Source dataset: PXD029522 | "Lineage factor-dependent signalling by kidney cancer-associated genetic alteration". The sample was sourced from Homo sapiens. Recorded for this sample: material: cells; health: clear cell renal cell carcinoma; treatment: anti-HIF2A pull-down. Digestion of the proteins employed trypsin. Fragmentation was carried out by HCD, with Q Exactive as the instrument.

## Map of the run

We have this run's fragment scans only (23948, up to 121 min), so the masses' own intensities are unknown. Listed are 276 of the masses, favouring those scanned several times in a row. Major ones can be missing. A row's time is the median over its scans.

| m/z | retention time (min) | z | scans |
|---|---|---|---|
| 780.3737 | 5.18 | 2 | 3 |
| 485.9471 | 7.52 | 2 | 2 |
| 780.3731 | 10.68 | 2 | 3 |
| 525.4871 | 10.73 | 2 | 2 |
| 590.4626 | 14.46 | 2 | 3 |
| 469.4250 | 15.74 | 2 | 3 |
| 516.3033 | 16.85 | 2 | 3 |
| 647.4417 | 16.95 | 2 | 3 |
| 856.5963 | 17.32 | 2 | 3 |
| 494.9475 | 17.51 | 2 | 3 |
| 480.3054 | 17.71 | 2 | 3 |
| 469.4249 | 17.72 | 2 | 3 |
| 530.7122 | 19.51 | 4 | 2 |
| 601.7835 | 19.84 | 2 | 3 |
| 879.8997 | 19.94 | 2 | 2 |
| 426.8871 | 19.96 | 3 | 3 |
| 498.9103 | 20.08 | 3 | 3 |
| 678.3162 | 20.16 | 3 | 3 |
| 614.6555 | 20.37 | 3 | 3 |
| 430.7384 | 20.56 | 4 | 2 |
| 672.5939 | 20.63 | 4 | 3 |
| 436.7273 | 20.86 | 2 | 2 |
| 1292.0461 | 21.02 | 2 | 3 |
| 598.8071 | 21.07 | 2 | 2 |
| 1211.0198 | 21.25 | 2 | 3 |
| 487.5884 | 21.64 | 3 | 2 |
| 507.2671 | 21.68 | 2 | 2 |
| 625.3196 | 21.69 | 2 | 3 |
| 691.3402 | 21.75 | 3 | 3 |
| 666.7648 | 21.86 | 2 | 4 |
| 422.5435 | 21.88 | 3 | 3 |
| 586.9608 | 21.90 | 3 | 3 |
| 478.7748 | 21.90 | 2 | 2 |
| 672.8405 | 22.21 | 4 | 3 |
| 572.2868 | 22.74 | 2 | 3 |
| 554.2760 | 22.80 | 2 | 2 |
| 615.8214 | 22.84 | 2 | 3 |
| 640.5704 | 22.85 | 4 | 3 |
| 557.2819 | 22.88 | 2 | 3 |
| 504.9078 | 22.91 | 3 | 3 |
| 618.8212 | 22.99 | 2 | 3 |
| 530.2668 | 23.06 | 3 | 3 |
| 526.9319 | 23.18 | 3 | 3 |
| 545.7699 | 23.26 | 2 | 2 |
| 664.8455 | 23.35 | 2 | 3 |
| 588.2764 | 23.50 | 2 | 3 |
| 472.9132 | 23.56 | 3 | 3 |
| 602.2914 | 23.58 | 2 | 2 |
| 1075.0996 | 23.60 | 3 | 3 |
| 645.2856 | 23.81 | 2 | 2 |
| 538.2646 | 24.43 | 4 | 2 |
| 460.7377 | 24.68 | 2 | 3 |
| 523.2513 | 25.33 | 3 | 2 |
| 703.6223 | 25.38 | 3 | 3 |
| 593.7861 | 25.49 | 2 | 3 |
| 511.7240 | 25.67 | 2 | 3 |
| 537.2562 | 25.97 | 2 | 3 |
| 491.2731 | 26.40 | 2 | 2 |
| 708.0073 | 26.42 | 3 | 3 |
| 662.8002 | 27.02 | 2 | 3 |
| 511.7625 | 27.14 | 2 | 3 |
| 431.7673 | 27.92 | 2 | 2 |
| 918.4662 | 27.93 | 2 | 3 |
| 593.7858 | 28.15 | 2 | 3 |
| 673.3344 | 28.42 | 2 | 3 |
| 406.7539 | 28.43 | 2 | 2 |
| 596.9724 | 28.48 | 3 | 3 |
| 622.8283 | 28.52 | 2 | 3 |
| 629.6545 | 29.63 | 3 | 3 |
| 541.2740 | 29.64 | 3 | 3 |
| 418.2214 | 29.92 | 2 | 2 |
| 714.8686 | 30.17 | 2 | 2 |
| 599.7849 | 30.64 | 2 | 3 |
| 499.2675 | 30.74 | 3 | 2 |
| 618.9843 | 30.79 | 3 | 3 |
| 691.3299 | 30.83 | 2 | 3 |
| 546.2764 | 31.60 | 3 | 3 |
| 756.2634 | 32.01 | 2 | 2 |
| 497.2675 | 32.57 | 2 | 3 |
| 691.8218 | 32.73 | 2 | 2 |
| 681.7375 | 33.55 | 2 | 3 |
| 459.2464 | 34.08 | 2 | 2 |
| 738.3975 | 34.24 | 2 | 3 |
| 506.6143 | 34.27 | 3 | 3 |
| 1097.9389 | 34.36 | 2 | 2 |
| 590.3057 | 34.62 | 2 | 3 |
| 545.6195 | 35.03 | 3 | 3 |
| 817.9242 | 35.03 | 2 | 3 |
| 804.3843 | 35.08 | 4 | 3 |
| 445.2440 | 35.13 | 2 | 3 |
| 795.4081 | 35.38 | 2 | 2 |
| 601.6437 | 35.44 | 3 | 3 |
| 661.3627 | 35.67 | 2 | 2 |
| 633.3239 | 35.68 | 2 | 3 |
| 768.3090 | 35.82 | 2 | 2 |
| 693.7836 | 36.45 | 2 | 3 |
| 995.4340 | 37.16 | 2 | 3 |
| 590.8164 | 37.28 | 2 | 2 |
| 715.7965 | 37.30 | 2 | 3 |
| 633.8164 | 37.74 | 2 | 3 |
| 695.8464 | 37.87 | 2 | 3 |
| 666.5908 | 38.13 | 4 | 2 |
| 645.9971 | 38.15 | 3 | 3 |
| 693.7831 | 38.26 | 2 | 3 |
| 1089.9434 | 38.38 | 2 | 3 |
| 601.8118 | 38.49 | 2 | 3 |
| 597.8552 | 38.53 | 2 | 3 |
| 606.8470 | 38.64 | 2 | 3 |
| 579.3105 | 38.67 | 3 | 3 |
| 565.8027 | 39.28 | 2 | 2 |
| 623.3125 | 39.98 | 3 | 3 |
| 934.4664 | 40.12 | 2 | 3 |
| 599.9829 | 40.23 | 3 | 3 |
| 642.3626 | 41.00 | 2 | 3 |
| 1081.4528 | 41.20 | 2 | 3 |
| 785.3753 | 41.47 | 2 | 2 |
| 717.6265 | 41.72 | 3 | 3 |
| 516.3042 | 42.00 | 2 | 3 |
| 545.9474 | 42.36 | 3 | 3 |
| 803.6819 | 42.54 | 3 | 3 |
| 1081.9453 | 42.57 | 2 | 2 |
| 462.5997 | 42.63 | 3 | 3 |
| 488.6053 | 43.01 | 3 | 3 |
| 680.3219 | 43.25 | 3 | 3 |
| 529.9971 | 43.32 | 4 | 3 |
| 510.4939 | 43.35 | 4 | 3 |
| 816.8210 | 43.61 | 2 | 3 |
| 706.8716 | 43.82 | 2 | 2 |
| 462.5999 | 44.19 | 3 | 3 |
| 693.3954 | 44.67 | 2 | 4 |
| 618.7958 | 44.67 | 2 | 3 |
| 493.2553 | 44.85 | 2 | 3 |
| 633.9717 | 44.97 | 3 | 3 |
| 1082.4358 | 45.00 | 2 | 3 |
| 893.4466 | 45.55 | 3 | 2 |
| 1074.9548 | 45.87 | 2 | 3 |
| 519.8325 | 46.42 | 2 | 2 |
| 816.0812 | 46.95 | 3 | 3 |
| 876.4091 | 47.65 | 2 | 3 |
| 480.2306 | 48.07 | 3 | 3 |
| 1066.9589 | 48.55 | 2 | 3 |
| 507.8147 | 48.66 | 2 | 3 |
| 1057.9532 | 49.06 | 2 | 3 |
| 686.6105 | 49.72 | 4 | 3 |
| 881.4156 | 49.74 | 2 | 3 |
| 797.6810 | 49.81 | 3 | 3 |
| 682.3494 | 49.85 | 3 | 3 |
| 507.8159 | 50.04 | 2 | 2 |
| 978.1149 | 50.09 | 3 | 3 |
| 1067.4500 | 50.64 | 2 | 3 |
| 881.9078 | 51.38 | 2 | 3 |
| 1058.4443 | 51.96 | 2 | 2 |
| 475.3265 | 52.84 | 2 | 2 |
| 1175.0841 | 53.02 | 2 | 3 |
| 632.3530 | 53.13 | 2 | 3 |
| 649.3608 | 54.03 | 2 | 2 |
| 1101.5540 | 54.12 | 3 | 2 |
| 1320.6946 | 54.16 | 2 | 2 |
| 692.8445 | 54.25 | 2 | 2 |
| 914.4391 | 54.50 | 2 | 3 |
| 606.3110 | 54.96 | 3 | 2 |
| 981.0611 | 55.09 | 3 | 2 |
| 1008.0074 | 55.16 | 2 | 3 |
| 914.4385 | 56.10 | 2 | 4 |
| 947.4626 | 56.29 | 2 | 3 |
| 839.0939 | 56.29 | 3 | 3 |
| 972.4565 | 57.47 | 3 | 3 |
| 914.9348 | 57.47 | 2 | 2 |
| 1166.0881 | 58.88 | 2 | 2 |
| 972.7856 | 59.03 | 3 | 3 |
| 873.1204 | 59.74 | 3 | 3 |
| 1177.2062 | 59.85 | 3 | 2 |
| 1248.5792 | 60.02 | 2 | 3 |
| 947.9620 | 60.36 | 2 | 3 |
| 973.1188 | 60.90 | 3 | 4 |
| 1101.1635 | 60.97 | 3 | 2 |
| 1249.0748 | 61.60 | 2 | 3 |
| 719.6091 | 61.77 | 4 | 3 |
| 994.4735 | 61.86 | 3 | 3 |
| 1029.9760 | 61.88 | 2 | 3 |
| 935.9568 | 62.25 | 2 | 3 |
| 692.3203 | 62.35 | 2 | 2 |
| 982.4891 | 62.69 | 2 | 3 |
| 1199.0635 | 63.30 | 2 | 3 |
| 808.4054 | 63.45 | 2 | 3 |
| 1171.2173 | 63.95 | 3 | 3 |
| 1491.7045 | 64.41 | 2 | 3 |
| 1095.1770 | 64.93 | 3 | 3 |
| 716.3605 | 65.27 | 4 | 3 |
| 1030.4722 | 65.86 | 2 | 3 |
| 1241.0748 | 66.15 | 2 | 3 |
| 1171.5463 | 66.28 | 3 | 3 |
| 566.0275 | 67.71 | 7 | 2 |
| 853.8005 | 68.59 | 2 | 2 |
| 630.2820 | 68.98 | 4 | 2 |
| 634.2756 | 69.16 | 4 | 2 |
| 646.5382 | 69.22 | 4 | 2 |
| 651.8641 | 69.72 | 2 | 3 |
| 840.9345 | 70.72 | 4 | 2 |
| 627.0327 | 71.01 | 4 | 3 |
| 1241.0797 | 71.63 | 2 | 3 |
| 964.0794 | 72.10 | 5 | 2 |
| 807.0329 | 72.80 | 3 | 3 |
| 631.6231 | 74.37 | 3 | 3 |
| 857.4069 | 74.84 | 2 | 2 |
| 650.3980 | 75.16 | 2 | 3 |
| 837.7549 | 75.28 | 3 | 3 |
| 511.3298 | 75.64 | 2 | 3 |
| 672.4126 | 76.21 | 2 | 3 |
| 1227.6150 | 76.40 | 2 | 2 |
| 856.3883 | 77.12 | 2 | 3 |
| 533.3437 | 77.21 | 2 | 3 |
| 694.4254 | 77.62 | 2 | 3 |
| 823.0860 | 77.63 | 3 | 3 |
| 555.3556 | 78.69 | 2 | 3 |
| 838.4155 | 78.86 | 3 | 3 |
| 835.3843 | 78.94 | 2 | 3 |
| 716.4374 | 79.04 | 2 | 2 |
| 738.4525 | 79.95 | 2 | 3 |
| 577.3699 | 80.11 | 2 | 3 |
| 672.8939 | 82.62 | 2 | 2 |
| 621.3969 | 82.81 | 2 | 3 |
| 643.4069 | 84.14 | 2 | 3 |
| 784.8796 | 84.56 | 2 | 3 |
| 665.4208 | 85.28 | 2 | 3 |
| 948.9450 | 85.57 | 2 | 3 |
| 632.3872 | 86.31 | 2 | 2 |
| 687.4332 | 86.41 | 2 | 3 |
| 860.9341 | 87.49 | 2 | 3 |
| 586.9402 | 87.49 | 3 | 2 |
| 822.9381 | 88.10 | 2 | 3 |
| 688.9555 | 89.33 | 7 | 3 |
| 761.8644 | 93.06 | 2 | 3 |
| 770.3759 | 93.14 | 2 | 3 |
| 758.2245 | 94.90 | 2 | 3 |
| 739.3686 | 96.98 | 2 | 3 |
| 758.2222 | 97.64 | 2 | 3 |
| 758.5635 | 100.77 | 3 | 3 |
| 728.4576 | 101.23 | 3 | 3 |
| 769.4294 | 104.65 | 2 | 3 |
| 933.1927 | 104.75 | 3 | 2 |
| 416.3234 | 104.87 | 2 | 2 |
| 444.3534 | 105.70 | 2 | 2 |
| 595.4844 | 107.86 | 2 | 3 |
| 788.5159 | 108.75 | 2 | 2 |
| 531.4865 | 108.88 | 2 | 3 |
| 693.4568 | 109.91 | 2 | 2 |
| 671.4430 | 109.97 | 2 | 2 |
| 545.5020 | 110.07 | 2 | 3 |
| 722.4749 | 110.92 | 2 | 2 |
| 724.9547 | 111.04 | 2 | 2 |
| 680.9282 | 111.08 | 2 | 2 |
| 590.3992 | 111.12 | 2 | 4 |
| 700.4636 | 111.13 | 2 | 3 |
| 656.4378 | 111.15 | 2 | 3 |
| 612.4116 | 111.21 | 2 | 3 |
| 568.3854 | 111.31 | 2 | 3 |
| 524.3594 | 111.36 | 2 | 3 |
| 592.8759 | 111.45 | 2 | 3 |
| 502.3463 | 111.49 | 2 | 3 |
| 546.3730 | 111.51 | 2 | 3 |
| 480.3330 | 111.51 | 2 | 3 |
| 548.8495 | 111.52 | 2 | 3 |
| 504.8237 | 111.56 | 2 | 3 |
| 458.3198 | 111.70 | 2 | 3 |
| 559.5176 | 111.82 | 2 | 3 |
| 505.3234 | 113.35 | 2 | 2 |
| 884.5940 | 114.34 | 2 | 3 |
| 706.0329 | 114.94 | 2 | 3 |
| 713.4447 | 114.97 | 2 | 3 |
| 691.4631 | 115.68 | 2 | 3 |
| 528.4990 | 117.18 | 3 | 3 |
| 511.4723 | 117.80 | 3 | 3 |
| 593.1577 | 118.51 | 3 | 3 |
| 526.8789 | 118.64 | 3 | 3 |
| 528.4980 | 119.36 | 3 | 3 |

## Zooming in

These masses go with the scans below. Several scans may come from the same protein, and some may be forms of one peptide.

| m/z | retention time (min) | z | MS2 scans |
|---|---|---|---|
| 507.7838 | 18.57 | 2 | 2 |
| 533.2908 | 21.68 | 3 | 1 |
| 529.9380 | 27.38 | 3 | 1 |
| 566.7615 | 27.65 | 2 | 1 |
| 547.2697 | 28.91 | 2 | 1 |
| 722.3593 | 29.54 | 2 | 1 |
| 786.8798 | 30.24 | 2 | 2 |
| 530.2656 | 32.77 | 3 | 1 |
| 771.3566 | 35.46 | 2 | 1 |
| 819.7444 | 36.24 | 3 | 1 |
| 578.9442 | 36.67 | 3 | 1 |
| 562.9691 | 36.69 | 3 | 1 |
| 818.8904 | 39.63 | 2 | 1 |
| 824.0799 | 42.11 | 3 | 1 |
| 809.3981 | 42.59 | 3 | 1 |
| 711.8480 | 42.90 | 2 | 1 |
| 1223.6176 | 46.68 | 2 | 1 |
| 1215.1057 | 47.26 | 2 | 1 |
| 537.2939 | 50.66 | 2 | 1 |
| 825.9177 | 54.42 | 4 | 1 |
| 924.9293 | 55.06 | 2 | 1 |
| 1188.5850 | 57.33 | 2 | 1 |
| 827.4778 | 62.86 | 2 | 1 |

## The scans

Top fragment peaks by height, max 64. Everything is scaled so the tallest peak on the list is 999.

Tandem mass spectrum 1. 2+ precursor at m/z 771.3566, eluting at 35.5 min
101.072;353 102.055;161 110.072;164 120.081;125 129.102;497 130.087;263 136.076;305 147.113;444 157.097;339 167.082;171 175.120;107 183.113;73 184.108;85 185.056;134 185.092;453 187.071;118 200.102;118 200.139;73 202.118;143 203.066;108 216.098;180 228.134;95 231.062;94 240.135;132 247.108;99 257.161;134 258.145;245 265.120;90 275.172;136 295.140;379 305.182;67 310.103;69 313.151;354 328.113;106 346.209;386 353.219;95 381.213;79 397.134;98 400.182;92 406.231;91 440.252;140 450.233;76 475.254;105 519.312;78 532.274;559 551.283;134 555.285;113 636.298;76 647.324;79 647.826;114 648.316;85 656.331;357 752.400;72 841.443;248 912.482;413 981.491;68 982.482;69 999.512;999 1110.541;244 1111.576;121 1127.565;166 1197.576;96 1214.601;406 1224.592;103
Annotation:
mz,ion
147.113,y1 +K
275.172,y2 +Q
346.209,y3 +A
475.254,y4 +E
532.274,y5 +G
841.443,y8 +N[-17.0265]VL
912.482,y9 +A
999.512,y10 +S
1127.565,y11 +Q
1214.601,y12 +S
656.331,y13++ +P
231.062,b2 +DD
328.113,b3 +P
129.102,y1-H2O
130.087,y1-NH3
257.161,y2-H2O
258.145,y2-NH3
982.482,y10-NH3
1110.541,y11-NH3
555.285,y11-H2O++
1197.576,y12-NH3
647.324,y13-H2O++
310.103,b3-H2O
397.134,b4-H2O
203.066,a2
157.097,internal PS-CO
167.082,internal PS-H2O
185.092,internal PS
187.071,internal GE
200.102,internal AQ
216.098,internal SQ
295.140,internal PSQ-H2O
313.151,internal PSQ
381.213,internal AN[-17.0265]VL
400.182,internal PSQS
101.072,immonium Q
102.055,immonium E
647.826,y13-H2O++ iso1
Suggested sequence: DDPSQSAN[-17.0265]VLGEAQK
Posterior probability: 0.70
Source protein: Immunoglobulin G-binding protein A (spa, P38507, Staphylococcus aureus), a common contaminant, if the peptide is right

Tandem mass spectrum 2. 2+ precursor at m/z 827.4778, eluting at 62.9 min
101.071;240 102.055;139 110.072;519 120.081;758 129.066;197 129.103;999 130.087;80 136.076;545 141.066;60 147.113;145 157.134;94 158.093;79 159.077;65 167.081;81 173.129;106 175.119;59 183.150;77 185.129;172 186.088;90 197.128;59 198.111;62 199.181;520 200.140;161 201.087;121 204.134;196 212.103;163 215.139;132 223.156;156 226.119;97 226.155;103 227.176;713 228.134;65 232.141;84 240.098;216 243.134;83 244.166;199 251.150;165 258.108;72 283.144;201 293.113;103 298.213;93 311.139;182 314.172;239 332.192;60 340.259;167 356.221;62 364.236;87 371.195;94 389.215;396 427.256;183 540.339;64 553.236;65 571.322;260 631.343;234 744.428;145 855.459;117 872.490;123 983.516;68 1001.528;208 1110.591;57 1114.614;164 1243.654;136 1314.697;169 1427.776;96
Annotation:
mz,ion
147.113,y1 +K
204.134,y2 +G
332.192,y3 +Q
389.215,y4 +G
631.343,y5 +K[+114.0317]
744.428,y6 +L
872.490,y7 +Q
1001.528,y8 +E
1114.614,y9 +L
1243.654,y10 +E
1314.697,y11 +A
1427.776,y12 +L
227.176,b2 +IL
340.259,b3 +L
540.339,b5 +AE
129.103,y1-H2O
130.087,y1-NH3
855.459,y7-NH3
983.516,y8-H2O
199.181,a2
298.213,internal LLA
314.172,internal LAE
371.195,internal LEQ
427.256,internal LLAE
101.071,immonium Q
102.055,immonium E
Suggested sequence: ILLAELEQLK[+114.0317]GQGK
Posterior probability: 0.90
Source protein: Vimentin (VIM, P08670)

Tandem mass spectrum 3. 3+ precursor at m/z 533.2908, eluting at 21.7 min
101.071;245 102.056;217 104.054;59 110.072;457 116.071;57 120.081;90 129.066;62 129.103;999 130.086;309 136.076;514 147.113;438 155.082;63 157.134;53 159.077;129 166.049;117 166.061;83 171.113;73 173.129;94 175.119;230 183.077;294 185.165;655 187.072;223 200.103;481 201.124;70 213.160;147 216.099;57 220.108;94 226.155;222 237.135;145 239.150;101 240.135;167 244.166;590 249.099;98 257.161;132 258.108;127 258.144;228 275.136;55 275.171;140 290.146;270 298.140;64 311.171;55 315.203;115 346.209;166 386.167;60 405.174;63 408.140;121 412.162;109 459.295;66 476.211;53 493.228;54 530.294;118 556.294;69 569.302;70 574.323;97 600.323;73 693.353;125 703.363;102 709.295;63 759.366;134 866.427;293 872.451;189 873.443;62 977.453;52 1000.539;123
Annotation:
mz,ion
147.113,y1 +K
244.166,y2 +P
315.203,y3 +A
530.294,y5 +SQ
759.366,y7 +ND
872.451,y8 +L
1000.539,y9 +K
600.323,y11++ +AQ
693.353,y13++ +GE
213.160,b2 +VL
129.103,y1-H2O
130.086,y1-NH3
226.155,y2-H2O
556.294,y10-NH3++
569.302,b11-H2O++
185.165,a2
258.108,internal GEA
386.167,internal GEAQ
101.071,immonium Q
102.056,immonium E
Suggested sequence: VLGEAQKLNDSQAPK
Posterior probability: 0.99
Source protein: Immunoglobulin G-binding protein A (spa, P38507, Staphylococcus aureus), a common contaminant

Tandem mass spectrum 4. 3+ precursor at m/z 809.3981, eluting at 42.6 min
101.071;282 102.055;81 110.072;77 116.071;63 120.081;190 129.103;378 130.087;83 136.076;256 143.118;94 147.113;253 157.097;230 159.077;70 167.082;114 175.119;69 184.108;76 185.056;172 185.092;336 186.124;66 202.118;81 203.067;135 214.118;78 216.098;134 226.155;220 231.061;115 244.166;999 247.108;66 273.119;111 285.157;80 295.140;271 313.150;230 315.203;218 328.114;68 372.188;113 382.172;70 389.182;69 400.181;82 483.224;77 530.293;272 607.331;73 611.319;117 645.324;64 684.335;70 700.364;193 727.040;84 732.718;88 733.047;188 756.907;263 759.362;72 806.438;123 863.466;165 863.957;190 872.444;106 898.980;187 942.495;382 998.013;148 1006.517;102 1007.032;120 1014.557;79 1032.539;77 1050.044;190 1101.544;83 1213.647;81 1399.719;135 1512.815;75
Relative to scan 3, the neutral mass is about 828.32 Da heavier. Recurring here: that scan's y1, y2, y3, y5, y7 and y8.
Annotation:
mz,ion
147.113,y1 +K
244.166,y2 +P
315.203,y3 +A
530.293,y5 +SQ
645.324,y6 +D
759.362,y7 +N
872.444,y8 +L
1014.557,y9 +K[+14.0157]
1213.647,y11 +AQ
607.331,y11++
1399.719,y13 +GE
700.364,y13++
1512.815,y14 +L
756.907,y14++
806.438,y15++ +V
863.466,y16++ +N
898.980,y17++ +A
942.495,y18++ +S
1006.517,y19++ +Q
1050.044,y20++ +S
732.718,y21+++ +P
231.061,b2 +DD
328.114,b3 +P
129.103,y1-H2O
130.087,y1-NH3
226.155,y2-H2O
998.013,y19-NH3++
203.067,a2
157.097,internal PS-CO
159.077,internal SA
167.082,internal PS-H2O
185.092,internal PS
186.124,internal NV-CO
214.118,internal NV
216.098,internal SQ
273.119,internal SAN
285.157,internal ANV
295.140,internal PSQ-H2O
313.150,internal PSQ
372.188,internal SANV
400.181,internal PSQS
101.071,immonium Q
102.055,immonium E
733.047,y21+++ iso1
Suggested sequence: DDPSQSANVLGEAQK[+14.0157]LNDSQAPK
Posterior probability: 0.90
Source protein: Immunoglobulin G-binding protein A (spa, P38507, Staphylococcus aureus), a common contaminant

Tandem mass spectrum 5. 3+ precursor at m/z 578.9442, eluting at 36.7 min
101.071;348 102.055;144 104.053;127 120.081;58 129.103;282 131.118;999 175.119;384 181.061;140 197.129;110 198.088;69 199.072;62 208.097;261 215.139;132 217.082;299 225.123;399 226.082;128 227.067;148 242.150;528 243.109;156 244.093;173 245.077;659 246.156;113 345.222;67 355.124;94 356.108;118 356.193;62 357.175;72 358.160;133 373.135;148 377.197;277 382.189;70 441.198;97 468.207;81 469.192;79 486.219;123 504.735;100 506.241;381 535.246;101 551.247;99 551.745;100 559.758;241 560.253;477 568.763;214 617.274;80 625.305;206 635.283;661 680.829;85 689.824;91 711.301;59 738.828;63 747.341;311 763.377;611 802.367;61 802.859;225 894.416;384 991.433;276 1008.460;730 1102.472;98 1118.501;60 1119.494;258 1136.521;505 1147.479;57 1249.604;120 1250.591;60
Annotation:
mz,ion
175.119,y1 +R
246.156,y2 +A
377.197,y3 +M
506.241,y4 +E
635.283,y5 +E
763.377,y6 +K
382.189,y6++
894.416,y7 +M
1008.460,y8 +N
504.735,y8++
1136.521,y9 +Q
568.763,y9++
1249.604,y10 +I
625.305,y10++
689.824,y11++ +E
747.341,y12++ +D
242.150,b2 +LQ
357.175,b3 +D
486.219,b4 +E
617.274,y5-H2O
991.433,y8-NH3
1118.501,y9-H2O
1119.494,y9-NH3
559.758,y9-H2O++
560.253,y9-NH3++
738.828,y12-NH3++
802.367,y13-H2O++
802.859,y13-NH3++
225.123,b2-NH3
468.207,b4-H2O
469.192,b4-NH3
217.082,internal DE-CO
227.067,internal DE-H2O
243.109,internal QN
244.093,internal QD
245.077,internal DE
355.124,internal QDE-H2O
356.193,internal IQN
358.160,internal DEI
373.135,internal QDE
101.071,immonium Q
102.055,immonium E
104.053,immonium M
Suggested sequence: LQDEIQNMKEEMAR
Posterior probability: 0.99
Source protein: Vimentin (VIM, P08670)

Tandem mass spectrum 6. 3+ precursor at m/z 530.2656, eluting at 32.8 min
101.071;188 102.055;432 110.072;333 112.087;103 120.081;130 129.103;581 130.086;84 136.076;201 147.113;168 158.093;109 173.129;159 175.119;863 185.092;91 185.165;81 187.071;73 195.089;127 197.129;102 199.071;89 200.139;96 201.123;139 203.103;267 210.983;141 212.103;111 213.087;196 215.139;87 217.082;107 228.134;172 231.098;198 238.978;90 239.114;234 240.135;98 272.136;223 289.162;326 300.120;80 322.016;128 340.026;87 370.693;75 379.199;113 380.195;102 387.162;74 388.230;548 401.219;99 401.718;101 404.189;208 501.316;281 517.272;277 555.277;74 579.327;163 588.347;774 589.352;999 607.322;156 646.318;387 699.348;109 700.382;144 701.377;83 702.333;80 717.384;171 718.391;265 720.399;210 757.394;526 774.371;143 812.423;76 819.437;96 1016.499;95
Annotation:
mz,ion
175.119,y1 +R
404.189,y3 +ND
517.272,y4 +L
646.318,y5 +E
774.371,y6 +Q
1016.499,y8 +EL
217.082,b2 +TN[+0.9840]
702.333,b6
158.093,y1-NH3
272.136,y2-H2O
387.162,y3-NH3
199.071,b2-H2O
555.277,b5-H2O
101.071,immonium Q
102.055,immonium E
112.087,immonium R-NH3
Suggested sequence: TN[+0.9840]EKVELQELNDR
Posterior probability: 0.98
Source protein: Vimentin (VIM, P08670) (or a close relative)

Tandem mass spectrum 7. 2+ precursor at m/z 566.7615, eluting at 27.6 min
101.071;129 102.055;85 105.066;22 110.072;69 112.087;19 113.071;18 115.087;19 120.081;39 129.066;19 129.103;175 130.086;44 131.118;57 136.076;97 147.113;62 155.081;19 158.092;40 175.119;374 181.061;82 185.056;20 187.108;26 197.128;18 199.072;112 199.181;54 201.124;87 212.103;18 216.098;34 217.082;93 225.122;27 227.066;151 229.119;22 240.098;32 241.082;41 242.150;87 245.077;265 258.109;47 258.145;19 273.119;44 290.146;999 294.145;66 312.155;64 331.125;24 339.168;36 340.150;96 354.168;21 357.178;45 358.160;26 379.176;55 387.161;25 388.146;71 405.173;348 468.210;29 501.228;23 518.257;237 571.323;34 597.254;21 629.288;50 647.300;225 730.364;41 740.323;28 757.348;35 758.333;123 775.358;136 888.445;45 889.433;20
Annotation:
mz,ion
147.113,y1 +K
518.257,y4 +QEN
647.300,y5 +E
775.358,y6 +Q
358.160,b3 +ELD
129.103,y1-H2O
130.086,y1-NH3
501.228,y4-NH3
629.288,y5-H2O
757.348,y6-H2O
758.333,y6-NH3
379.176,y6-H2O++
225.122,b2-H2O
340.150,b3-H2O
468.210,b4-H2O
597.254,b5-H2O
102.055,a1
357.178,internal LDQ
101.071,immonium Q
Suggested sequence: ELDQEQENK
Posterior probability: 0.75

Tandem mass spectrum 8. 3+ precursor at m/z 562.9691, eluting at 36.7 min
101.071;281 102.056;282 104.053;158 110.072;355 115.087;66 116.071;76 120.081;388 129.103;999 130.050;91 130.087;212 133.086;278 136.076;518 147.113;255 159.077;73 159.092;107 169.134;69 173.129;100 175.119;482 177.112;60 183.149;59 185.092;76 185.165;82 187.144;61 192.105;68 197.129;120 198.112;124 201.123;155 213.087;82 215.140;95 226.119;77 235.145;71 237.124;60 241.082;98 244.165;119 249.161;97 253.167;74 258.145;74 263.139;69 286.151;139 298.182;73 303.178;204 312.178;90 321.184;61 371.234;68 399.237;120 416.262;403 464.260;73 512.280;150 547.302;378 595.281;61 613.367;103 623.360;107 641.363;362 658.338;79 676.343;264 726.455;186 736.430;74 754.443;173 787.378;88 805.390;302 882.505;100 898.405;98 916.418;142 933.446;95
Annotation:
mz,ion
175.119,y1 +R
303.178,y2 +Q
416.262,y3 +L
547.302,y4 +M
676.343,y5 +E
805.390,y6 +E
933.446,y7 +Q
399.237,b3 +LRE
641.363,b4 +K[+114.0317]
321.184,b4++
754.443,b5 +L
882.505,b6 +Q
286.151,y2-NH3
658.338,y5-H2O
787.378,y6-H2O
916.418,y7-NH3
253.167,b2-NH3
312.178,b4-H2O++
736.430,b5-H2O
613.367,a4
726.455,a5
101.071,immonium Q
102.056,immonium E
104.053,immonium M
Suggested sequence: LREK[+114.0317]LQEEMLQR
Posterior probability: 0.90
Source protein: Vimentin (VIM, P08670)

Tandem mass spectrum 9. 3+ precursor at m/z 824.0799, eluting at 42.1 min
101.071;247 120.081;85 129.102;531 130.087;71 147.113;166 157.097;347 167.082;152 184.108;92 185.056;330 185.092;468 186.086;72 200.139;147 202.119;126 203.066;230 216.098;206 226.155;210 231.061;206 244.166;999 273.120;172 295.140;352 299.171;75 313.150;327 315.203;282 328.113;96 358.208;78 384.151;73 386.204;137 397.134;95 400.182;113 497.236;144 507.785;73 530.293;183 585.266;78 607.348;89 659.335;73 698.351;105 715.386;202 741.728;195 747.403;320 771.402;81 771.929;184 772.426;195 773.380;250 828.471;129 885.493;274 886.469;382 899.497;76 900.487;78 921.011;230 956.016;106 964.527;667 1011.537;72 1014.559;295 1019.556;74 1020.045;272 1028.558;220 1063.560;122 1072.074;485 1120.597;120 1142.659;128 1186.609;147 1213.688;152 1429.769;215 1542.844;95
Annotation:
mz,ion
147.113,y1 +K
244.166,y2 +P
315.203,y3 +A
530.293,y5 +SQ
659.335,y6 +E
773.380,y7 +N
886.469,y8 +L
1014.559,y9 +K
507.785,y9++
1142.659,y10 +K
1213.688,y11 +A
607.348,y11++
921.011,y17++
964.527,y18++ +S
1028.558,y19++ +Q
1072.074,y20++ +S
1120.597,y21++ +P
747.403,y21+++
231.061,b2 +DD
328.113,b3 +P
129.102,y1-H2O
130.087,y1-NH3
226.155,y2-H2O
956.016,y18-NH3++
1019.556,y19-H2O++
1020.045,y19-NH3++
1063.560,y20-NH3++
397.134,b4-H2O
203.066,a2
157.097,internal PS-CO
167.082,internal PS-H2O
185.092,internal PS
200.139,internal AK
216.098,internal SQ
295.140,internal PSQ-H2O
313.150,internal PSQ
400.182,internal PSQS
101.071,immonium Q
Suggested sequence: DDPSQSTNVLGE[+14.0157]AKKLNESQAPK
Posterior probability: 0.80
Source protein: Immunoglobulin G-binding protein A (spa, P38507, Staphylococcus aureus), a common contaminant, if the peptide is right

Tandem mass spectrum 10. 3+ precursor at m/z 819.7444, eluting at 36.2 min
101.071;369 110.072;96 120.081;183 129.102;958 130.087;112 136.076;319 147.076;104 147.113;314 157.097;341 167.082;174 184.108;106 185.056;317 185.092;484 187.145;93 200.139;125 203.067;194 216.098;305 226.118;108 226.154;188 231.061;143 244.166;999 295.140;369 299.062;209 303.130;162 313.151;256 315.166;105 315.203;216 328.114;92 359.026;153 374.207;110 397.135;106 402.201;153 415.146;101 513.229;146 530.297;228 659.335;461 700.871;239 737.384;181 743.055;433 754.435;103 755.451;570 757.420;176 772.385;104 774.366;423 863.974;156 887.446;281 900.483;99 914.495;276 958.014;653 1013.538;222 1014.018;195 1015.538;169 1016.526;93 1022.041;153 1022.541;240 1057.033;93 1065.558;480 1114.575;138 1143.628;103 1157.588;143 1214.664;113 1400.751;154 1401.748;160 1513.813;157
Annotation:
mz,ion
147.113,y1 +K
244.166,y2 +P
315.203,y3 +A
530.297,y5 +SQ
659.335,y6 +E
774.366,y7 +N[+0.9840]
887.446,y8 +L
1015.538,y9 +K
1143.628,y10 +K
1214.664,y11 +A
1400.751,y13 +GE
700.871,y13++
1513.813,y14 +L
757.420,y14++
863.974,y16++ +NV
914.495,y17++ +T
958.014,y18++ +S
1022.041,y19++ +Q
1065.558,y20++ +S
743.055,y21+++ +P
231.061,b2 +DD
328.114,b3 +P
415.146,b4 +S
129.102,y1-H2O
130.087,y1-NH3
226.154,y2-H2O
1013.538,y19-NH3++
1057.033,y20-NH3++
397.135,b4-H2O
203.067,a2
157.097,internal PS-CO
167.082,internal PS-H2O
185.092,internal PS
200.139,internal AK
216.098,internal SQ
295.140,internal PSQ-H2O
303.130,internal SQS
313.151,internal PSQ
315.166,internal TNV
402.201,internal STNV
101.071,immonium Q
1022.541,y19++ iso1
1401.748,y13 iso1
Suggested sequence: DDPSQSTNVLGEAKKLN[+0.9840]ESQAPK
Posterior probability: 0.99
Source protein: Immunoglobulin G-binding protein A (spa, P38507, Staphylococcus aureus), a common contaminant

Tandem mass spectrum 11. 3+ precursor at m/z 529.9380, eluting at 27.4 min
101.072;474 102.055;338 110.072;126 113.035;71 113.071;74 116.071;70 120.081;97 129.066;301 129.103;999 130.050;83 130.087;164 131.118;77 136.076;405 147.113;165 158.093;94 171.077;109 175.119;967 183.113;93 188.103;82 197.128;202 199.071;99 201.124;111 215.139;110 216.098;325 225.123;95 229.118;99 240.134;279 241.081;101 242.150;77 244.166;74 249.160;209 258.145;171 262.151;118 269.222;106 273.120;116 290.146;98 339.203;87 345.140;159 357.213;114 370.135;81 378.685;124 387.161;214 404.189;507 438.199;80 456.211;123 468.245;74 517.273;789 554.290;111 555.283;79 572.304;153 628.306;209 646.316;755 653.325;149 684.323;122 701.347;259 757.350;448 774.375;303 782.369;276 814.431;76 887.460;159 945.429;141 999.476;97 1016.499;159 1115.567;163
Compared with scan 6, the neutral mass is about 0.98 Da lighter. Recurring here: that scan's y1, y3, y4, y5, y6 and y8. Shifted by that mass: that scan's b2 to 216.098, b6 to 701.347.
Annotation:
mz,ion
175.119,y1 +R
290.146,y2 +D
404.189,y3 +N
517.273,y4 +L
646.316,y5 +E
774.375,y6 +Q
887.460,y7 +L
1016.499,y8 +E
1115.567,y9 +V
216.098,b2 +TN
345.140,b3 +E
572.304,b5 +KV
701.347,b6 +E
814.431,b7 +L
158.093,y1-NH3
273.120,y2-NH3
387.161,y3-NH3
628.306,y5-H2O
757.350,y6-NH3
378.685,y6-H2O++
999.476,y8-NH3
199.071,b2-NH3
456.211,b4-NH3
554.290,b5-H2O
555.283,b5-NH3
684.323,b6-NH3
188.103,a2
201.124,internal VE-CO
229.118,internal VE
240.134,internal EK-H2O
242.150,internal LQ
258.145,internal EK
339.203,internal EKV-H2O
357.213,internal EKV
101.072,immonium Q
102.055,immonium E
Suggested sequence: TNEKVELQELNDR
Posterior probability: 0.99
Source protein: Vimentin (VIM, P08670) (or a close relative)

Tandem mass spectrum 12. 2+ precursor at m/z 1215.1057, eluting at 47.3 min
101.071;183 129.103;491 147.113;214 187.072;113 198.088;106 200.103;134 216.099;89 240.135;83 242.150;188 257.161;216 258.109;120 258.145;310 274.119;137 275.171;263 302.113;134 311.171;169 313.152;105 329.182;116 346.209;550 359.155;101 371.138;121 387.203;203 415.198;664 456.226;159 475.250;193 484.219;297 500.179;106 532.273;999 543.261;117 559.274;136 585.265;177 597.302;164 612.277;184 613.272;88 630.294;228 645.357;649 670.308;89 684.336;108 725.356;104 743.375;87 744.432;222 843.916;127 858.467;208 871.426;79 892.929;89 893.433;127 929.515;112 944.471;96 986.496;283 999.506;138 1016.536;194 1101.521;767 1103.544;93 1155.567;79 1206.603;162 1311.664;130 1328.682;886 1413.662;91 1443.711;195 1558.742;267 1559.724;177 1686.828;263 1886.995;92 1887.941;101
Annotation:
mz,ion
147.113,y1 +K
275.171,y2 +Q
346.209,y3 +A
475.250,y4 +E
532.273,y5 +G
645.357,y6 +L
744.432,y7 +V
858.467,y8 +N
929.515,y9 +A
1016.536,y10 +S
1328.682,y13 +PSQ
1443.711,y14 +D
1558.742,y15 +D
1686.828,y16 +K
843.916,y16++
302.113,b3 +N[-17.0265]GF
415.198,b4 +I
543.261,b5 +Q
630.294,b6 +S
743.375,b7 +L
986.496,b9 +KD
1101.521,b10 +D
1413.662,b13 +PSQ
892.929,b17++
129.103,y1-H2O
257.161,y2-H2O
258.145,y2-NH3
329.182,y3-NH3
999.506,y10-NH3
1311.664,y13-NH3
612.277,b6-H2O
725.356,b7-H2O
274.119,a3
387.203,a4
1206.603,prec-NH3++
187.072,internal GE
198.088,internal QS-H2O
200.103,internal AQ
216.099,internal QS
242.150,internal IQ
258.109,internal GEA
313.152,internal PSQ
359.155,internal KDD
585.265,internal PSQSAN
101.071,immonium Q
893.433,b17++ iso1
Suggested sequence: N[-17.0265]GFIQSLKDDPSQSANVLGEAQK
Posterior probability: 0.70
Source protein: Immunoglobulin G-binding protein A (spa, P38507, Staphylococcus aureus), a common contaminant, if the peptide is right

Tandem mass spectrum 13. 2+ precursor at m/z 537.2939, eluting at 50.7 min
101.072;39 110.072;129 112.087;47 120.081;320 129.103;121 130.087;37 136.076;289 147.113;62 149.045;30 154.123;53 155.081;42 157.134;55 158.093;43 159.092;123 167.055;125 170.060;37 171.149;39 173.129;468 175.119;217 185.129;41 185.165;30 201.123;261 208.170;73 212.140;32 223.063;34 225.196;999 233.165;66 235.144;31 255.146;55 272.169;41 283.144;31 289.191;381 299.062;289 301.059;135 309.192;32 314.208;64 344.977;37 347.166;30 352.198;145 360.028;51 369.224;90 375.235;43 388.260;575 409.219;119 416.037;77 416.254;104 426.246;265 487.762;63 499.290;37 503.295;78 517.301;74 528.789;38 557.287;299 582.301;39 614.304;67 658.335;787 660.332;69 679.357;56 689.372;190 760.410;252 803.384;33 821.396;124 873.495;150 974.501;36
Annotation: none made
Suggested sequence: unidentified

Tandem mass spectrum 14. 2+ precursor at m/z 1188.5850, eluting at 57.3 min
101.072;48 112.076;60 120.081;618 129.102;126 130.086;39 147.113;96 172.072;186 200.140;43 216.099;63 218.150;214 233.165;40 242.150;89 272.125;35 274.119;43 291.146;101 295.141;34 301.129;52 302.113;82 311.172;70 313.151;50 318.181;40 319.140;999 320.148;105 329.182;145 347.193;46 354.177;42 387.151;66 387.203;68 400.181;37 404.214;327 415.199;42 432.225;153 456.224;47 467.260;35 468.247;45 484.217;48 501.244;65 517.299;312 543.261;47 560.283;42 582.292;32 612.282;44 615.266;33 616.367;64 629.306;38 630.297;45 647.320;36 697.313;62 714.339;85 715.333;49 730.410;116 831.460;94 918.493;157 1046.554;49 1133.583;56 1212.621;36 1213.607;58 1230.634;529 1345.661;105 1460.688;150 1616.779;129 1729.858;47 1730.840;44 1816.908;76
Annotation:
mz,ion
147.113,y1 +K
218.150,y2 +A
347.193,y3 +E
404.214,y4 +G
517.299,y5 +L
616.367,y6 +V
730.410,y7 +N
831.460,y8 +T
918.493,y9 +S
1046.554,y10 +Q
1133.583,y11 +S
1230.634,y12 +P
1345.661,y13 +D
1460.688,y14 +D
1616.779,y15 +K[+27.9949]
1729.858,y16 +L
1816.908,y17 +S
172.072,b2 +NG
319.140,b3 +F
432.225,b4 +I
560.283,b5 +Q
647.320,b6 +S
129.102,y1-H2O
130.086,y1-NH3
200.140,y2-H2O
329.182,y3-H2O
1212.621,y12-H2O
1213.607,y12-NH3
301.129,b3-H2O
302.113,b3-NH3
415.199,b4-NH3
543.261,b5-NH3
629.306,b6-H2O
291.146,a3
216.099,internal QS
242.150,internal IQ
272.125,internal K[+27.9949]D
295.141,internal PSQ-H2O
313.151,internal PSQ
318.181,internal GFI
387.151,internal K[+27.9949]DD
400.181,internal PSQS
101.072,immonium Q
120.081,immonium F
Suggested sequence: NGFIQSLK[+27.9949]DDPSQSTNVLGEAK
Posterior probability: 0.90
Source protein: Immunoglobulin G-binding protein A (spa, P38507, Staphylococcus aureus), a common contaminant

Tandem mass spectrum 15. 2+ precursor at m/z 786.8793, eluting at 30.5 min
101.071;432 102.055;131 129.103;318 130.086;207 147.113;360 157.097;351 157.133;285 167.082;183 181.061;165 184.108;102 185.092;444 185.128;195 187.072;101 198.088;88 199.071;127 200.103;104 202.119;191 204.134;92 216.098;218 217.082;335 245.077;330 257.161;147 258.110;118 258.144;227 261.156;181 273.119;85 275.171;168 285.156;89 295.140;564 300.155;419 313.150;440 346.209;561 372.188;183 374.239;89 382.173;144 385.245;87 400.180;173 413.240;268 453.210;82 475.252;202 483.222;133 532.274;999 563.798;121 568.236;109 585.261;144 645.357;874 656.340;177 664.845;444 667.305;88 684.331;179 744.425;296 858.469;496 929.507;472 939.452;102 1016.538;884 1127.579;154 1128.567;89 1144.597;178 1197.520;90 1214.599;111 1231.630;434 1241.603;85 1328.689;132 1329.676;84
Annotation: none made
Suggested sequence: unassigned

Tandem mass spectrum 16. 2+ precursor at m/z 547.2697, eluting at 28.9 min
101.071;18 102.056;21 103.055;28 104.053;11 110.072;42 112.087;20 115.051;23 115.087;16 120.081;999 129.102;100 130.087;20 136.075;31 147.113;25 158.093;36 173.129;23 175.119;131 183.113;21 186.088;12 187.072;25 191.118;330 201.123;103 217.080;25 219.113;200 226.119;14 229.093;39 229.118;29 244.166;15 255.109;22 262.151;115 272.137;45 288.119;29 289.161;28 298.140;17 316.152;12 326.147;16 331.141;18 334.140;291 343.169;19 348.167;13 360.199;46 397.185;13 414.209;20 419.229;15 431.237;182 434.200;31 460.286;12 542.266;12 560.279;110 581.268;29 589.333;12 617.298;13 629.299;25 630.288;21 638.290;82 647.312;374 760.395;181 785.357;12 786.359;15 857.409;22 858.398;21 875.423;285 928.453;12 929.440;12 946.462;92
Annotation:
mz,ion
175.119,y1 +R
289.161,y2 +N
360.199,y3 +A
431.237,y4 +A
560.279,y5 +E
647.312,y6 +S
760.395,y7 +L
875.423,y8 +D
946.462,y9 +A
219.113,b2 +FA
334.140,b3 +D
158.093,y1-NH3
272.137,y2-NH3
343.169,y3-NH3
414.209,y4-NH3
542.266,y5-H2O
629.299,y6-H2O
630.288,y6-NH3
857.409,y8-H2O
858.398,y8-NH3
928.453,y9-H2O
929.440,y9-NH3
191.118,a2
173.129,internal LS-CO
183.113,internal LS-H2O
186.088,internal AN
187.072,internal AD
201.123,internal LS
217.080,internal SE
229.118,internal DL
288.119,internal SEA
298.140,internal DLS-H2O
316.152,internal DLS
102.056,immonium E
112.087,immonium R-NH3
120.081,immonium F
Suggested sequence: FADLSEAANR
Posterior probability: 0.99
Source protein: Vimentin (VIM, P08670)

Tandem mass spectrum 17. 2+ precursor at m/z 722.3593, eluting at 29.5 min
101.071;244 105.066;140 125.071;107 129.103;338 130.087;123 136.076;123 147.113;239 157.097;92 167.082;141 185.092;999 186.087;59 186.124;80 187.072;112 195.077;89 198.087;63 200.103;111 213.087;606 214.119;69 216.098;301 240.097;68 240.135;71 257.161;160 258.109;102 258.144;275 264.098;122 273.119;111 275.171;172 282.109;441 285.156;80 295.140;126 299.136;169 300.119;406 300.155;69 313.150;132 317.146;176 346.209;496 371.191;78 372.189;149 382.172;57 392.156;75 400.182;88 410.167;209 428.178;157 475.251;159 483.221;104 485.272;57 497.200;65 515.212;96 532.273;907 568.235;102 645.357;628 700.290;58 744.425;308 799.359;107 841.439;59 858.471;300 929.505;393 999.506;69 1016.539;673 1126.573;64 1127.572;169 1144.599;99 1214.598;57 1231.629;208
Annotation:
mz,ion
147.113,y1 +K
275.171,y2 +Q
346.209,y3 +A
475.251,y4 +E
532.273,y5 +G
645.357,y6 +L
744.425,y7 +V
858.471,y8 +N
929.505,y9 +A
1016.539,y10 +S
1144.599,y11 +Q
1231.629,y12 +S
213.087,b2 +DP
300.119,b3 +S
428.178,b4 +Q
515.212,b5 +S
700.290,b7 +AN
799.359,b8 +V
129.103,y1-H2O
130.087,y1-NH3
257.161,y2-H2O
258.144,y2-NH3
841.439,y8-NH3
999.506,y10-NH3
1127.572,y11-NH3
1214.598,y12-NH3
195.077,b2-H2O
282.109,b3-H2O
410.167,b4-H2O
497.200,b5-H2O
568.235,b6-H2O
185.092,a2
400.182,a4
186.087,internal AN
186.124,internal NV-CO
187.072,internal GE
198.087,internal SQ-H2O
200.103,internal AQ
214.119,internal NV
216.098,internal SQ
240.097,internal GEA-H2O
258.109,internal GEA
273.119,internal SAN
285.156,internal ANV
295.140,internal PSQ-H2O
300.155,internal LGE
313.150,internal PSQ
371.191,internal LGEA
372.189,internal SANV
101.071,immonium Q
Suggested sequence: DPSQSANVLGEAQK
Posterior probability: 0.99
Source protein: Immunoglobulin G-binding protein A (spa, P38507, Staphylococcus aureus), a common contaminant

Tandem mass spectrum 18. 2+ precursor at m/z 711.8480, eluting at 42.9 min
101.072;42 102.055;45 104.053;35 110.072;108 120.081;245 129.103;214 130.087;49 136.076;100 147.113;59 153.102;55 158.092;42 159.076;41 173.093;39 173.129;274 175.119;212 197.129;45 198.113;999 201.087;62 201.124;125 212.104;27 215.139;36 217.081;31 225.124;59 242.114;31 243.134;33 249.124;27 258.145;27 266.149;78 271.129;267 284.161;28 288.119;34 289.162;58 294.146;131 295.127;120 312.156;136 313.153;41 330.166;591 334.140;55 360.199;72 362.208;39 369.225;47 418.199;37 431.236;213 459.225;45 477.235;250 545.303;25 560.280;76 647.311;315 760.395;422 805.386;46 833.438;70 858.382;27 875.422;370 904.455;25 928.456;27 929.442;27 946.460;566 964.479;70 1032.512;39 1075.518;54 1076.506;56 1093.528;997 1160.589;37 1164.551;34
Compared with scan 16, this peptide measures about 329.16 Da heavier. Shared peaks include scan 16's y2, y3, y4, y5, y6, y7, y8 and y9.
Annotation:
mz,ion
175.119,y1 +R
289.162,y2 +N
360.199,y3 +A
431.236,y4 +A
560.280,y5 +E
647.311,y6 +S
760.395,y7 +L
875.422,y8 +D
946.460,y9 +A
1093.528,y10 +F
330.166,b2 +SK[+114.0317]
477.235,b3 +F
158.092,y1-NH3
928.456,y9-H2O
1075.518,y10-H2O
1076.506,y10-NH3
312.156,b2-H2O
459.225,b3-H2O
173.093,internal EA-CO
173.129,internal LS-CO
201.087,internal EA
201.124,internal LS
217.081,internal SE
288.119,internal SEA
334.140,internal FAD
102.055,immonium E
120.081,immonium F
Suggested sequence: SK[+114.0317]FADLSEAANR
Posterior probability: 0.90
Source protein: Vimentin (VIM, P08670)

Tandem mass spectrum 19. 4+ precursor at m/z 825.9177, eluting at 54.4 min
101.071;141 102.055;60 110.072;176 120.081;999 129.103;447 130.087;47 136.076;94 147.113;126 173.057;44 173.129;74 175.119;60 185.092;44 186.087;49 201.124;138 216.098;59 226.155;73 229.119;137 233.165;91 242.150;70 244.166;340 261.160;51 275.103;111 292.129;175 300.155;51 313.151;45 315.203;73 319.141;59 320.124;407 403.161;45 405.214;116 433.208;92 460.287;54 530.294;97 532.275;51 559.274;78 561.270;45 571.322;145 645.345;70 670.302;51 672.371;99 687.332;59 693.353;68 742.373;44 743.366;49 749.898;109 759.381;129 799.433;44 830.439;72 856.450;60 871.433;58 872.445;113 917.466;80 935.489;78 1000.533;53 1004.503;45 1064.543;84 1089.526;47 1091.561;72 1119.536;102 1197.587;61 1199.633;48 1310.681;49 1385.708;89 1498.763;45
Against scan 3, this peptide measures about 1702.79 Da heavier. Recurring here: scan 3's y1, y2, y3, y5, y8, y9 and y13++.
Annotation:
mz,ion
147.113,y1 +K
244.166,y2 +P
315.203,y3 +A
530.294,y5 +SQ
872.445,y8 +LND
1000.533,y9 +K
1199.633,y11 +AQ
1385.708,y13 +GE
693.353,y13++
1498.763,y14 +L
749.898,y14++
799.433,y15++ +V
856.450,y16++ +N
935.489,y18++ +SA
1091.561,y21++ +PSQ
173.057,b2 +N[+0.9840]G
320.124,b3 +F
433.208,b4 +I
561.270,b5 +Q
1004.503,b9
1119.536,b10 +D
129.103,y1-H2O
130.087,y1-NH3
226.155,y2-H2O
1310.681,y12-H2O
1197.587,y23-H2O++
743.366,b7-H2O
292.129,a3
405.214,a4
173.129,internal SL-CO
185.092,internal PS
186.087,internal AN
201.124,internal SL
216.098,internal QS
233.165,internal FI-CO
242.150,internal IQ
261.160,internal FI
300.155,internal LGE
313.151,internal PSQ
101.071,immonium Q
102.055,immonium E
120.081,immonium F
Suggested sequence: N[+0.9840]GFIQSLKDDPSQSANVLGEAQKLNDSQAPK
Posterior probability: 0.98
Source protein: Immunoglobulin G-binding protein A (spa, P38507, Staphylococcus aureus), a common contaminant

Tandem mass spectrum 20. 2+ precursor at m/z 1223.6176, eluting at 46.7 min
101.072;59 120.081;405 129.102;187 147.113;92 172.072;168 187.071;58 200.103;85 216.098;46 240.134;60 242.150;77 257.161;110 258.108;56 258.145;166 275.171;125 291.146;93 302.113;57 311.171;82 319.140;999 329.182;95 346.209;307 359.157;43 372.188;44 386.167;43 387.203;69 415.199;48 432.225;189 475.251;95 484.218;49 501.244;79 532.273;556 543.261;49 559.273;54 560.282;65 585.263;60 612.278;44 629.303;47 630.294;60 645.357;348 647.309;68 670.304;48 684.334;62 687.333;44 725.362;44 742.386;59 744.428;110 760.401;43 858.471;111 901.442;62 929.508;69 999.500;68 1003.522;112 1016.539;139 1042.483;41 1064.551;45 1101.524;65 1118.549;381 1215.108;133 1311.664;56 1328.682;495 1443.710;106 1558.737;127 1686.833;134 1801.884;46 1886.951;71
Compared with scan 17, this peptide measures about 1002.52 Da heavier. Recurring here: scan 17's y3, y4, y5, y6, y7, y8, y9 and y10. Shifted by that mass: that scan's b8 to 1801.884 (b17 here).
Annotation:
mz,ion
147.113,y1 +K
275.171,y2 +Q
346.209,y3 +A
475.251,y4 +E
532.273,y5 +G
645.357,y6 +L
744.428,y7 +V
858.471,y8 +N
929.508,y9 +A
1016.539,y10 +S
1328.682,y13 +PSQ
1443.710,y14 +D
1558.737,y15 +D
1686.833,y16 +K
1886.951,y18 +SL
1064.551,y20++ +IQ
172.072,b2 +NG
319.140,b3 +F
432.225,b4 +I
560.282,b5 +Q
647.309,b6 +S
760.401,b7 +L
1003.522,b9 +KD
1118.549,b10 +D
1801.884,b17
901.442,b17++
129.102,y1-H2O
257.161,y2-H2O
258.145,y2-NH3
329.182,y3-NH3
1311.664,y13-NH3
302.113,b3-NH3
415.199,b4-NH3
543.261,b5-NH3
629.303,b6-H2O
630.294,b6-NH3
742.386,b7-H2O
1101.524,b10-NH3
291.146,a3
1215.108,prec-NH3++
187.071,internal GE
200.103,internal AQ
216.098,internal QS
242.150,internal IQ
258.108,internal GEA
359.157,internal KDD
372.188,internal SANV
386.167,internal GEAQ
585.263,internal PSQSAN
101.072,immonium Q
120.081,immonium F
Suggested sequence: NGFIQSLKDDPSQSANVLGEAQK
Posterior probability: 0.99
Source protein: Immunoglobulin G-binding protein A (spa, P38507, Staphylococcus aureus), a common contaminant

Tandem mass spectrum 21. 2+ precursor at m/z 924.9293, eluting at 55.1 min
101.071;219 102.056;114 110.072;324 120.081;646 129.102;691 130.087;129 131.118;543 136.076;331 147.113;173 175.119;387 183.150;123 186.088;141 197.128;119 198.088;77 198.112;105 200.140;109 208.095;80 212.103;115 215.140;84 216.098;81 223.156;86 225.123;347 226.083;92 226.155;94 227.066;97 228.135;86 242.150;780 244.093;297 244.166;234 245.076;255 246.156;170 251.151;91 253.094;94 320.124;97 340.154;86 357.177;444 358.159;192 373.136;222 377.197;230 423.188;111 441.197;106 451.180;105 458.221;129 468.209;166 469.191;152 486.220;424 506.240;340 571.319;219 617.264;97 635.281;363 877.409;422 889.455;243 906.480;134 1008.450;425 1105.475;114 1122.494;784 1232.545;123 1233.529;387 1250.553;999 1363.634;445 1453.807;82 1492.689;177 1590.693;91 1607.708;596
Relative to scan 5, this peptide measures about 114.03 Da heavier. Shared peaks include that scan's b2, b3, b4, y1, y2, y3, y4 and y5. Shifted by that mass: that scan's y6 to 877.409, y7 to 1008.450, y8 to 1122.494, y9 to 1250.553, y10 to 1363.634.
Annotation:
mz,ion
175.119,y1 +R
246.156,y2 +A
377.197,y3 +M
506.240,y4 +E
635.281,y5 +E
877.409,y6 +K[+114.0317]
1008.450,y7 +M
1122.494,y8 +N
1250.553,y9 +Q
1363.634,y10 +I
1492.689,y11 +E
1607.708,y12 +D
242.150,b2 +LQ
357.177,b3 +D
486.220,b4 +E
1105.475,y8-NH3
1232.545,y9-H2O
1233.529,y9-NH3
1590.693,y12-NH3
225.123,b2-NH3
340.154,b3-NH3
468.209,b4-H2O
469.191,b4-NH3
216.098,internal QD-CO
227.066,internal DE-H2O
244.093,internal QD
245.076,internal DE
358.159,internal DEI
373.136,internal QDE
617.264,internal NMK[+114.0317]E
101.071,immonium Q
102.056,immonium E
Suggested sequence: LQDEIQNMK[+114.0317]EEMAR
Posterior probability: 0.90
Source protein: Vimentin (VIM, P08670)

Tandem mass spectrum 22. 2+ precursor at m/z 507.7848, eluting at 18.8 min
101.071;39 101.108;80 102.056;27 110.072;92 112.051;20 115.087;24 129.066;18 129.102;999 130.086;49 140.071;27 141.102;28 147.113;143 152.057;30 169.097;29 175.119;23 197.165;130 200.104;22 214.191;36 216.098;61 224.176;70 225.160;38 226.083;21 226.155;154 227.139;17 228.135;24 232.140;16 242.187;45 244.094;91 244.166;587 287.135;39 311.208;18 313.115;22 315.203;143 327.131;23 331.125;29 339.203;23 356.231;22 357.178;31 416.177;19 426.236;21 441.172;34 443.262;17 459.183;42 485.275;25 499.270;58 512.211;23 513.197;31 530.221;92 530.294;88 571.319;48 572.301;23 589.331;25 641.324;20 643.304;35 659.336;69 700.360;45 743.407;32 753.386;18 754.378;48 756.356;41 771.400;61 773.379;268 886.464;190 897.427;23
Compared with scan 10, the neutral mass is about 1442.66 Da lighter. Recurring here: that scan's y1, y2, y3, y5 and y6.
Annotation:
mz,ion
147.113,y1 +K
244.166,y2 +P
315.203,y3 +A
443.262,y4 +Q
530.294,y5 +S
659.336,y6 +E
773.379,y7 +N
886.464,y8 +L
242.187,b2 +KL
356.231,b3 +N
485.275,b4 +E
572.301,b5 +S
700.360,b6 +Q
771.400,b7 +A
129.102,y1-H2O
130.086,y1-NH3
226.155,y2-H2O
227.139,y2-NH3
426.236,y4-NH3
641.324,y6-H2O
756.356,y7-NH3
224.176,b2-H2O
225.160,b2-NH3
339.203,b3-NH3
753.386,b7-H2O
754.378,b7-NH3
101.108,a1
214.191,a2
743.407,a7
499.270,prec-NH3++
141.102,internal AP-CO
169.097,internal AP
200.104,internal QA
216.098,internal SQ
226.083,internal NE-H2O
228.135,internal LN
244.094,internal NE
287.135,internal SQA
313.115,internal NES-H2O
331.125,internal NES
357.178,internal LNE
416.177,internal ESQA
459.183,internal NESQ
101.071,immonium Q
102.056,immonium E
Suggested sequence: KLNESQAPK
Posterior probability: 0.99
Source protein: Immunoglobulin G-binding protein A (spa, P38507, Staphylococcus aureus), a common contaminant

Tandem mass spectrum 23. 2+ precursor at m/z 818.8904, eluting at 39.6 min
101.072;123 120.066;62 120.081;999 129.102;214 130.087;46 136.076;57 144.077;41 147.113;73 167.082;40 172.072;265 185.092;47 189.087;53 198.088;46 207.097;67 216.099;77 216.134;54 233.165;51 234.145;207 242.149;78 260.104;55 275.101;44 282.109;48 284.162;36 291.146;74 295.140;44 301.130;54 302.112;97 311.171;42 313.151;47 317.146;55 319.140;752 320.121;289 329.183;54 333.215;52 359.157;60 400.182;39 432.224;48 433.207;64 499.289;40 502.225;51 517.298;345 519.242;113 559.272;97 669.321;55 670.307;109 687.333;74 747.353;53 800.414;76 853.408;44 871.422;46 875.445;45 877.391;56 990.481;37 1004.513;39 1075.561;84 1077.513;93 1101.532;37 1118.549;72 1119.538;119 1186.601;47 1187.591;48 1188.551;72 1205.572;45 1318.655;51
Against scan 14, the neutral mass is about 739.39 Da lighter. Shared peaks include scan 14's b2, b3 and b4. Moved by the same mass: that scan's y15 to 877.391 (y8 here), y16 to 990.481 (y9 here), y17 to 1077.513 (y10 here).
Annotation:
mz,ion
120.066,y1 +T
207.097,y2 +S
519.242,y5 +PSQ
877.391,y8 +KDD
990.481,y9 +L
1077.513,y10 +S
1205.572,y11 +Q
1318.655,y12 +I
172.072,b2 +NG
319.140,b3 +F
432.224,b4 +I
1118.549,b10
189.087,y2-H2O
317.146,y3-H2O
1188.551,y11-NH3
301.130,b3-H2O
302.112,b3-NH3
1101.532,b10-NH3
144.077,a2
291.146,a3
167.082,internal PS-H2O
185.092,internal PS
198.088,internal QS-H2O
216.099,internal QS
242.149,internal IQ
295.140,internal PSQ-H2O
311.171,internal IQS-H2O
313.151,internal PSQ
329.183,internal IQS
359.157,internal KDD
400.182,internal PSQS
101.072,immonium Q
120.081,immonium F
Suggested sequence: NGFIQSLKDDPSQST
Posterior probability: 0.99
Source protein: Immunoglobulin G-binding protein A (spa, P38507, Staphylococcus aureus), a common contaminant

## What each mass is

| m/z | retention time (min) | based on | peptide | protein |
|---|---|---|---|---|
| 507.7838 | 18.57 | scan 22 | KLNESQAPK | spa of Staphylococcus aureus, a contaminant |
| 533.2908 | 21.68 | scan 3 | VLGEAQKLNDSQAPK | spa of Staphylococcus aureus, a contaminant |
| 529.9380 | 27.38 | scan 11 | TNEKVELQELNDR | VIM (or a close relative) |
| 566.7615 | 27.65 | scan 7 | ELDQEQENK (uncertain) | - |
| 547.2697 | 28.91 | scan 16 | FADLSEAANR | VIM |
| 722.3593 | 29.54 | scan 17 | DPSQSANVLGEAQK | spa of Staphylococcus aureus, a contaminant |
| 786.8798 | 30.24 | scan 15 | unknown | - |
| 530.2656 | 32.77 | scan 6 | TN[+0.9840]EKVELQELNDR | VIM (or a close relative) |
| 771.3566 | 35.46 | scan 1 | DDPSQSAN[-17.0265]VLGEAQK (uncertain) | spa of Staphylococcus aureus, a contaminant, if the peptide is right |
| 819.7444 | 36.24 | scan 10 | DDPSQSTNVLGEAKKLN[+0.9840]ESQAPK | spa of Staphylococcus aureus, a contaminant |
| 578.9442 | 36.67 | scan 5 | LQDEIQNMKEEMAR | VIM |
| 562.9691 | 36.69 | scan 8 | LREK[+114.0317]LQEEMLQR | VIM |
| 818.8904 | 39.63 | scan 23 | NGFIQSLKDDPSQST | spa of Staphylococcus aureus, a contaminant |
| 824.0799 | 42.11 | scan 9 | DDPSQSTNVLGE[+14.0157]AKKLNESQAPK (uncertain) | spa of Staphylococcus aureus, a contaminant, if the peptide is right |
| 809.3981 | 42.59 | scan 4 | DDPSQSANVLGEAQK[+14.0157]LNDSQAPK | spa of Staphylococcus aureus, a contaminant |
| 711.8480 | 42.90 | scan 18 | SK[+114.0317]FADLSEAANR | VIM |
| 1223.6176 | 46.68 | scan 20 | NGFIQSLKDDPSQSANVLGEAQK | spa of Staphylococcus aureus, a contaminant |
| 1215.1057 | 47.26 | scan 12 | N[-17.0265]GFIQSLKDDPSQSANVLGEAQK (uncertain) | spa of Staphylococcus aureus, a contaminant, if the peptide is right |
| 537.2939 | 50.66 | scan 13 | unknown | - |
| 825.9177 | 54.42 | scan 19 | N[+0.9840]GFIQSLKDDPSQSANVLGEAQKLNDSQAPK | spa of Staphylococcus aureus, a contaminant |
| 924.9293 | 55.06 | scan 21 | LQDEIQNMK[+114.0317]EEMAR | VIM |
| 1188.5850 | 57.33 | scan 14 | NGFIQSLK[+27.9949]DDPSQSTNVLGEAK | spa of Staphylococcus aureus, a contaminant |
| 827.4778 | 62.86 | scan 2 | ILLAELEQLK[+114.0317]GQGK | VIM |

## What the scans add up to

- Scans 2, 5, 6, 8, 11, 16, 18 and 21: 6 peptides of Vimentin (VIM, P08670). These scans cover residues 101-113, 130-143, 185-196, 293-304 and 365-378 of its 466 residues. 1 of the peptides could also come from a close relative.
- Scans 3, 4, 10, 14, 17, 19, 20, 22 and 23: 9 peptides of Immunoglobulin G-binding protein A (spa, P38507, Staphylococcus aureus), a common contaminant. These scans cover residues 62-92 and 123-153 of its 508 residues. Scans 1, 9 and 12 may belong here too.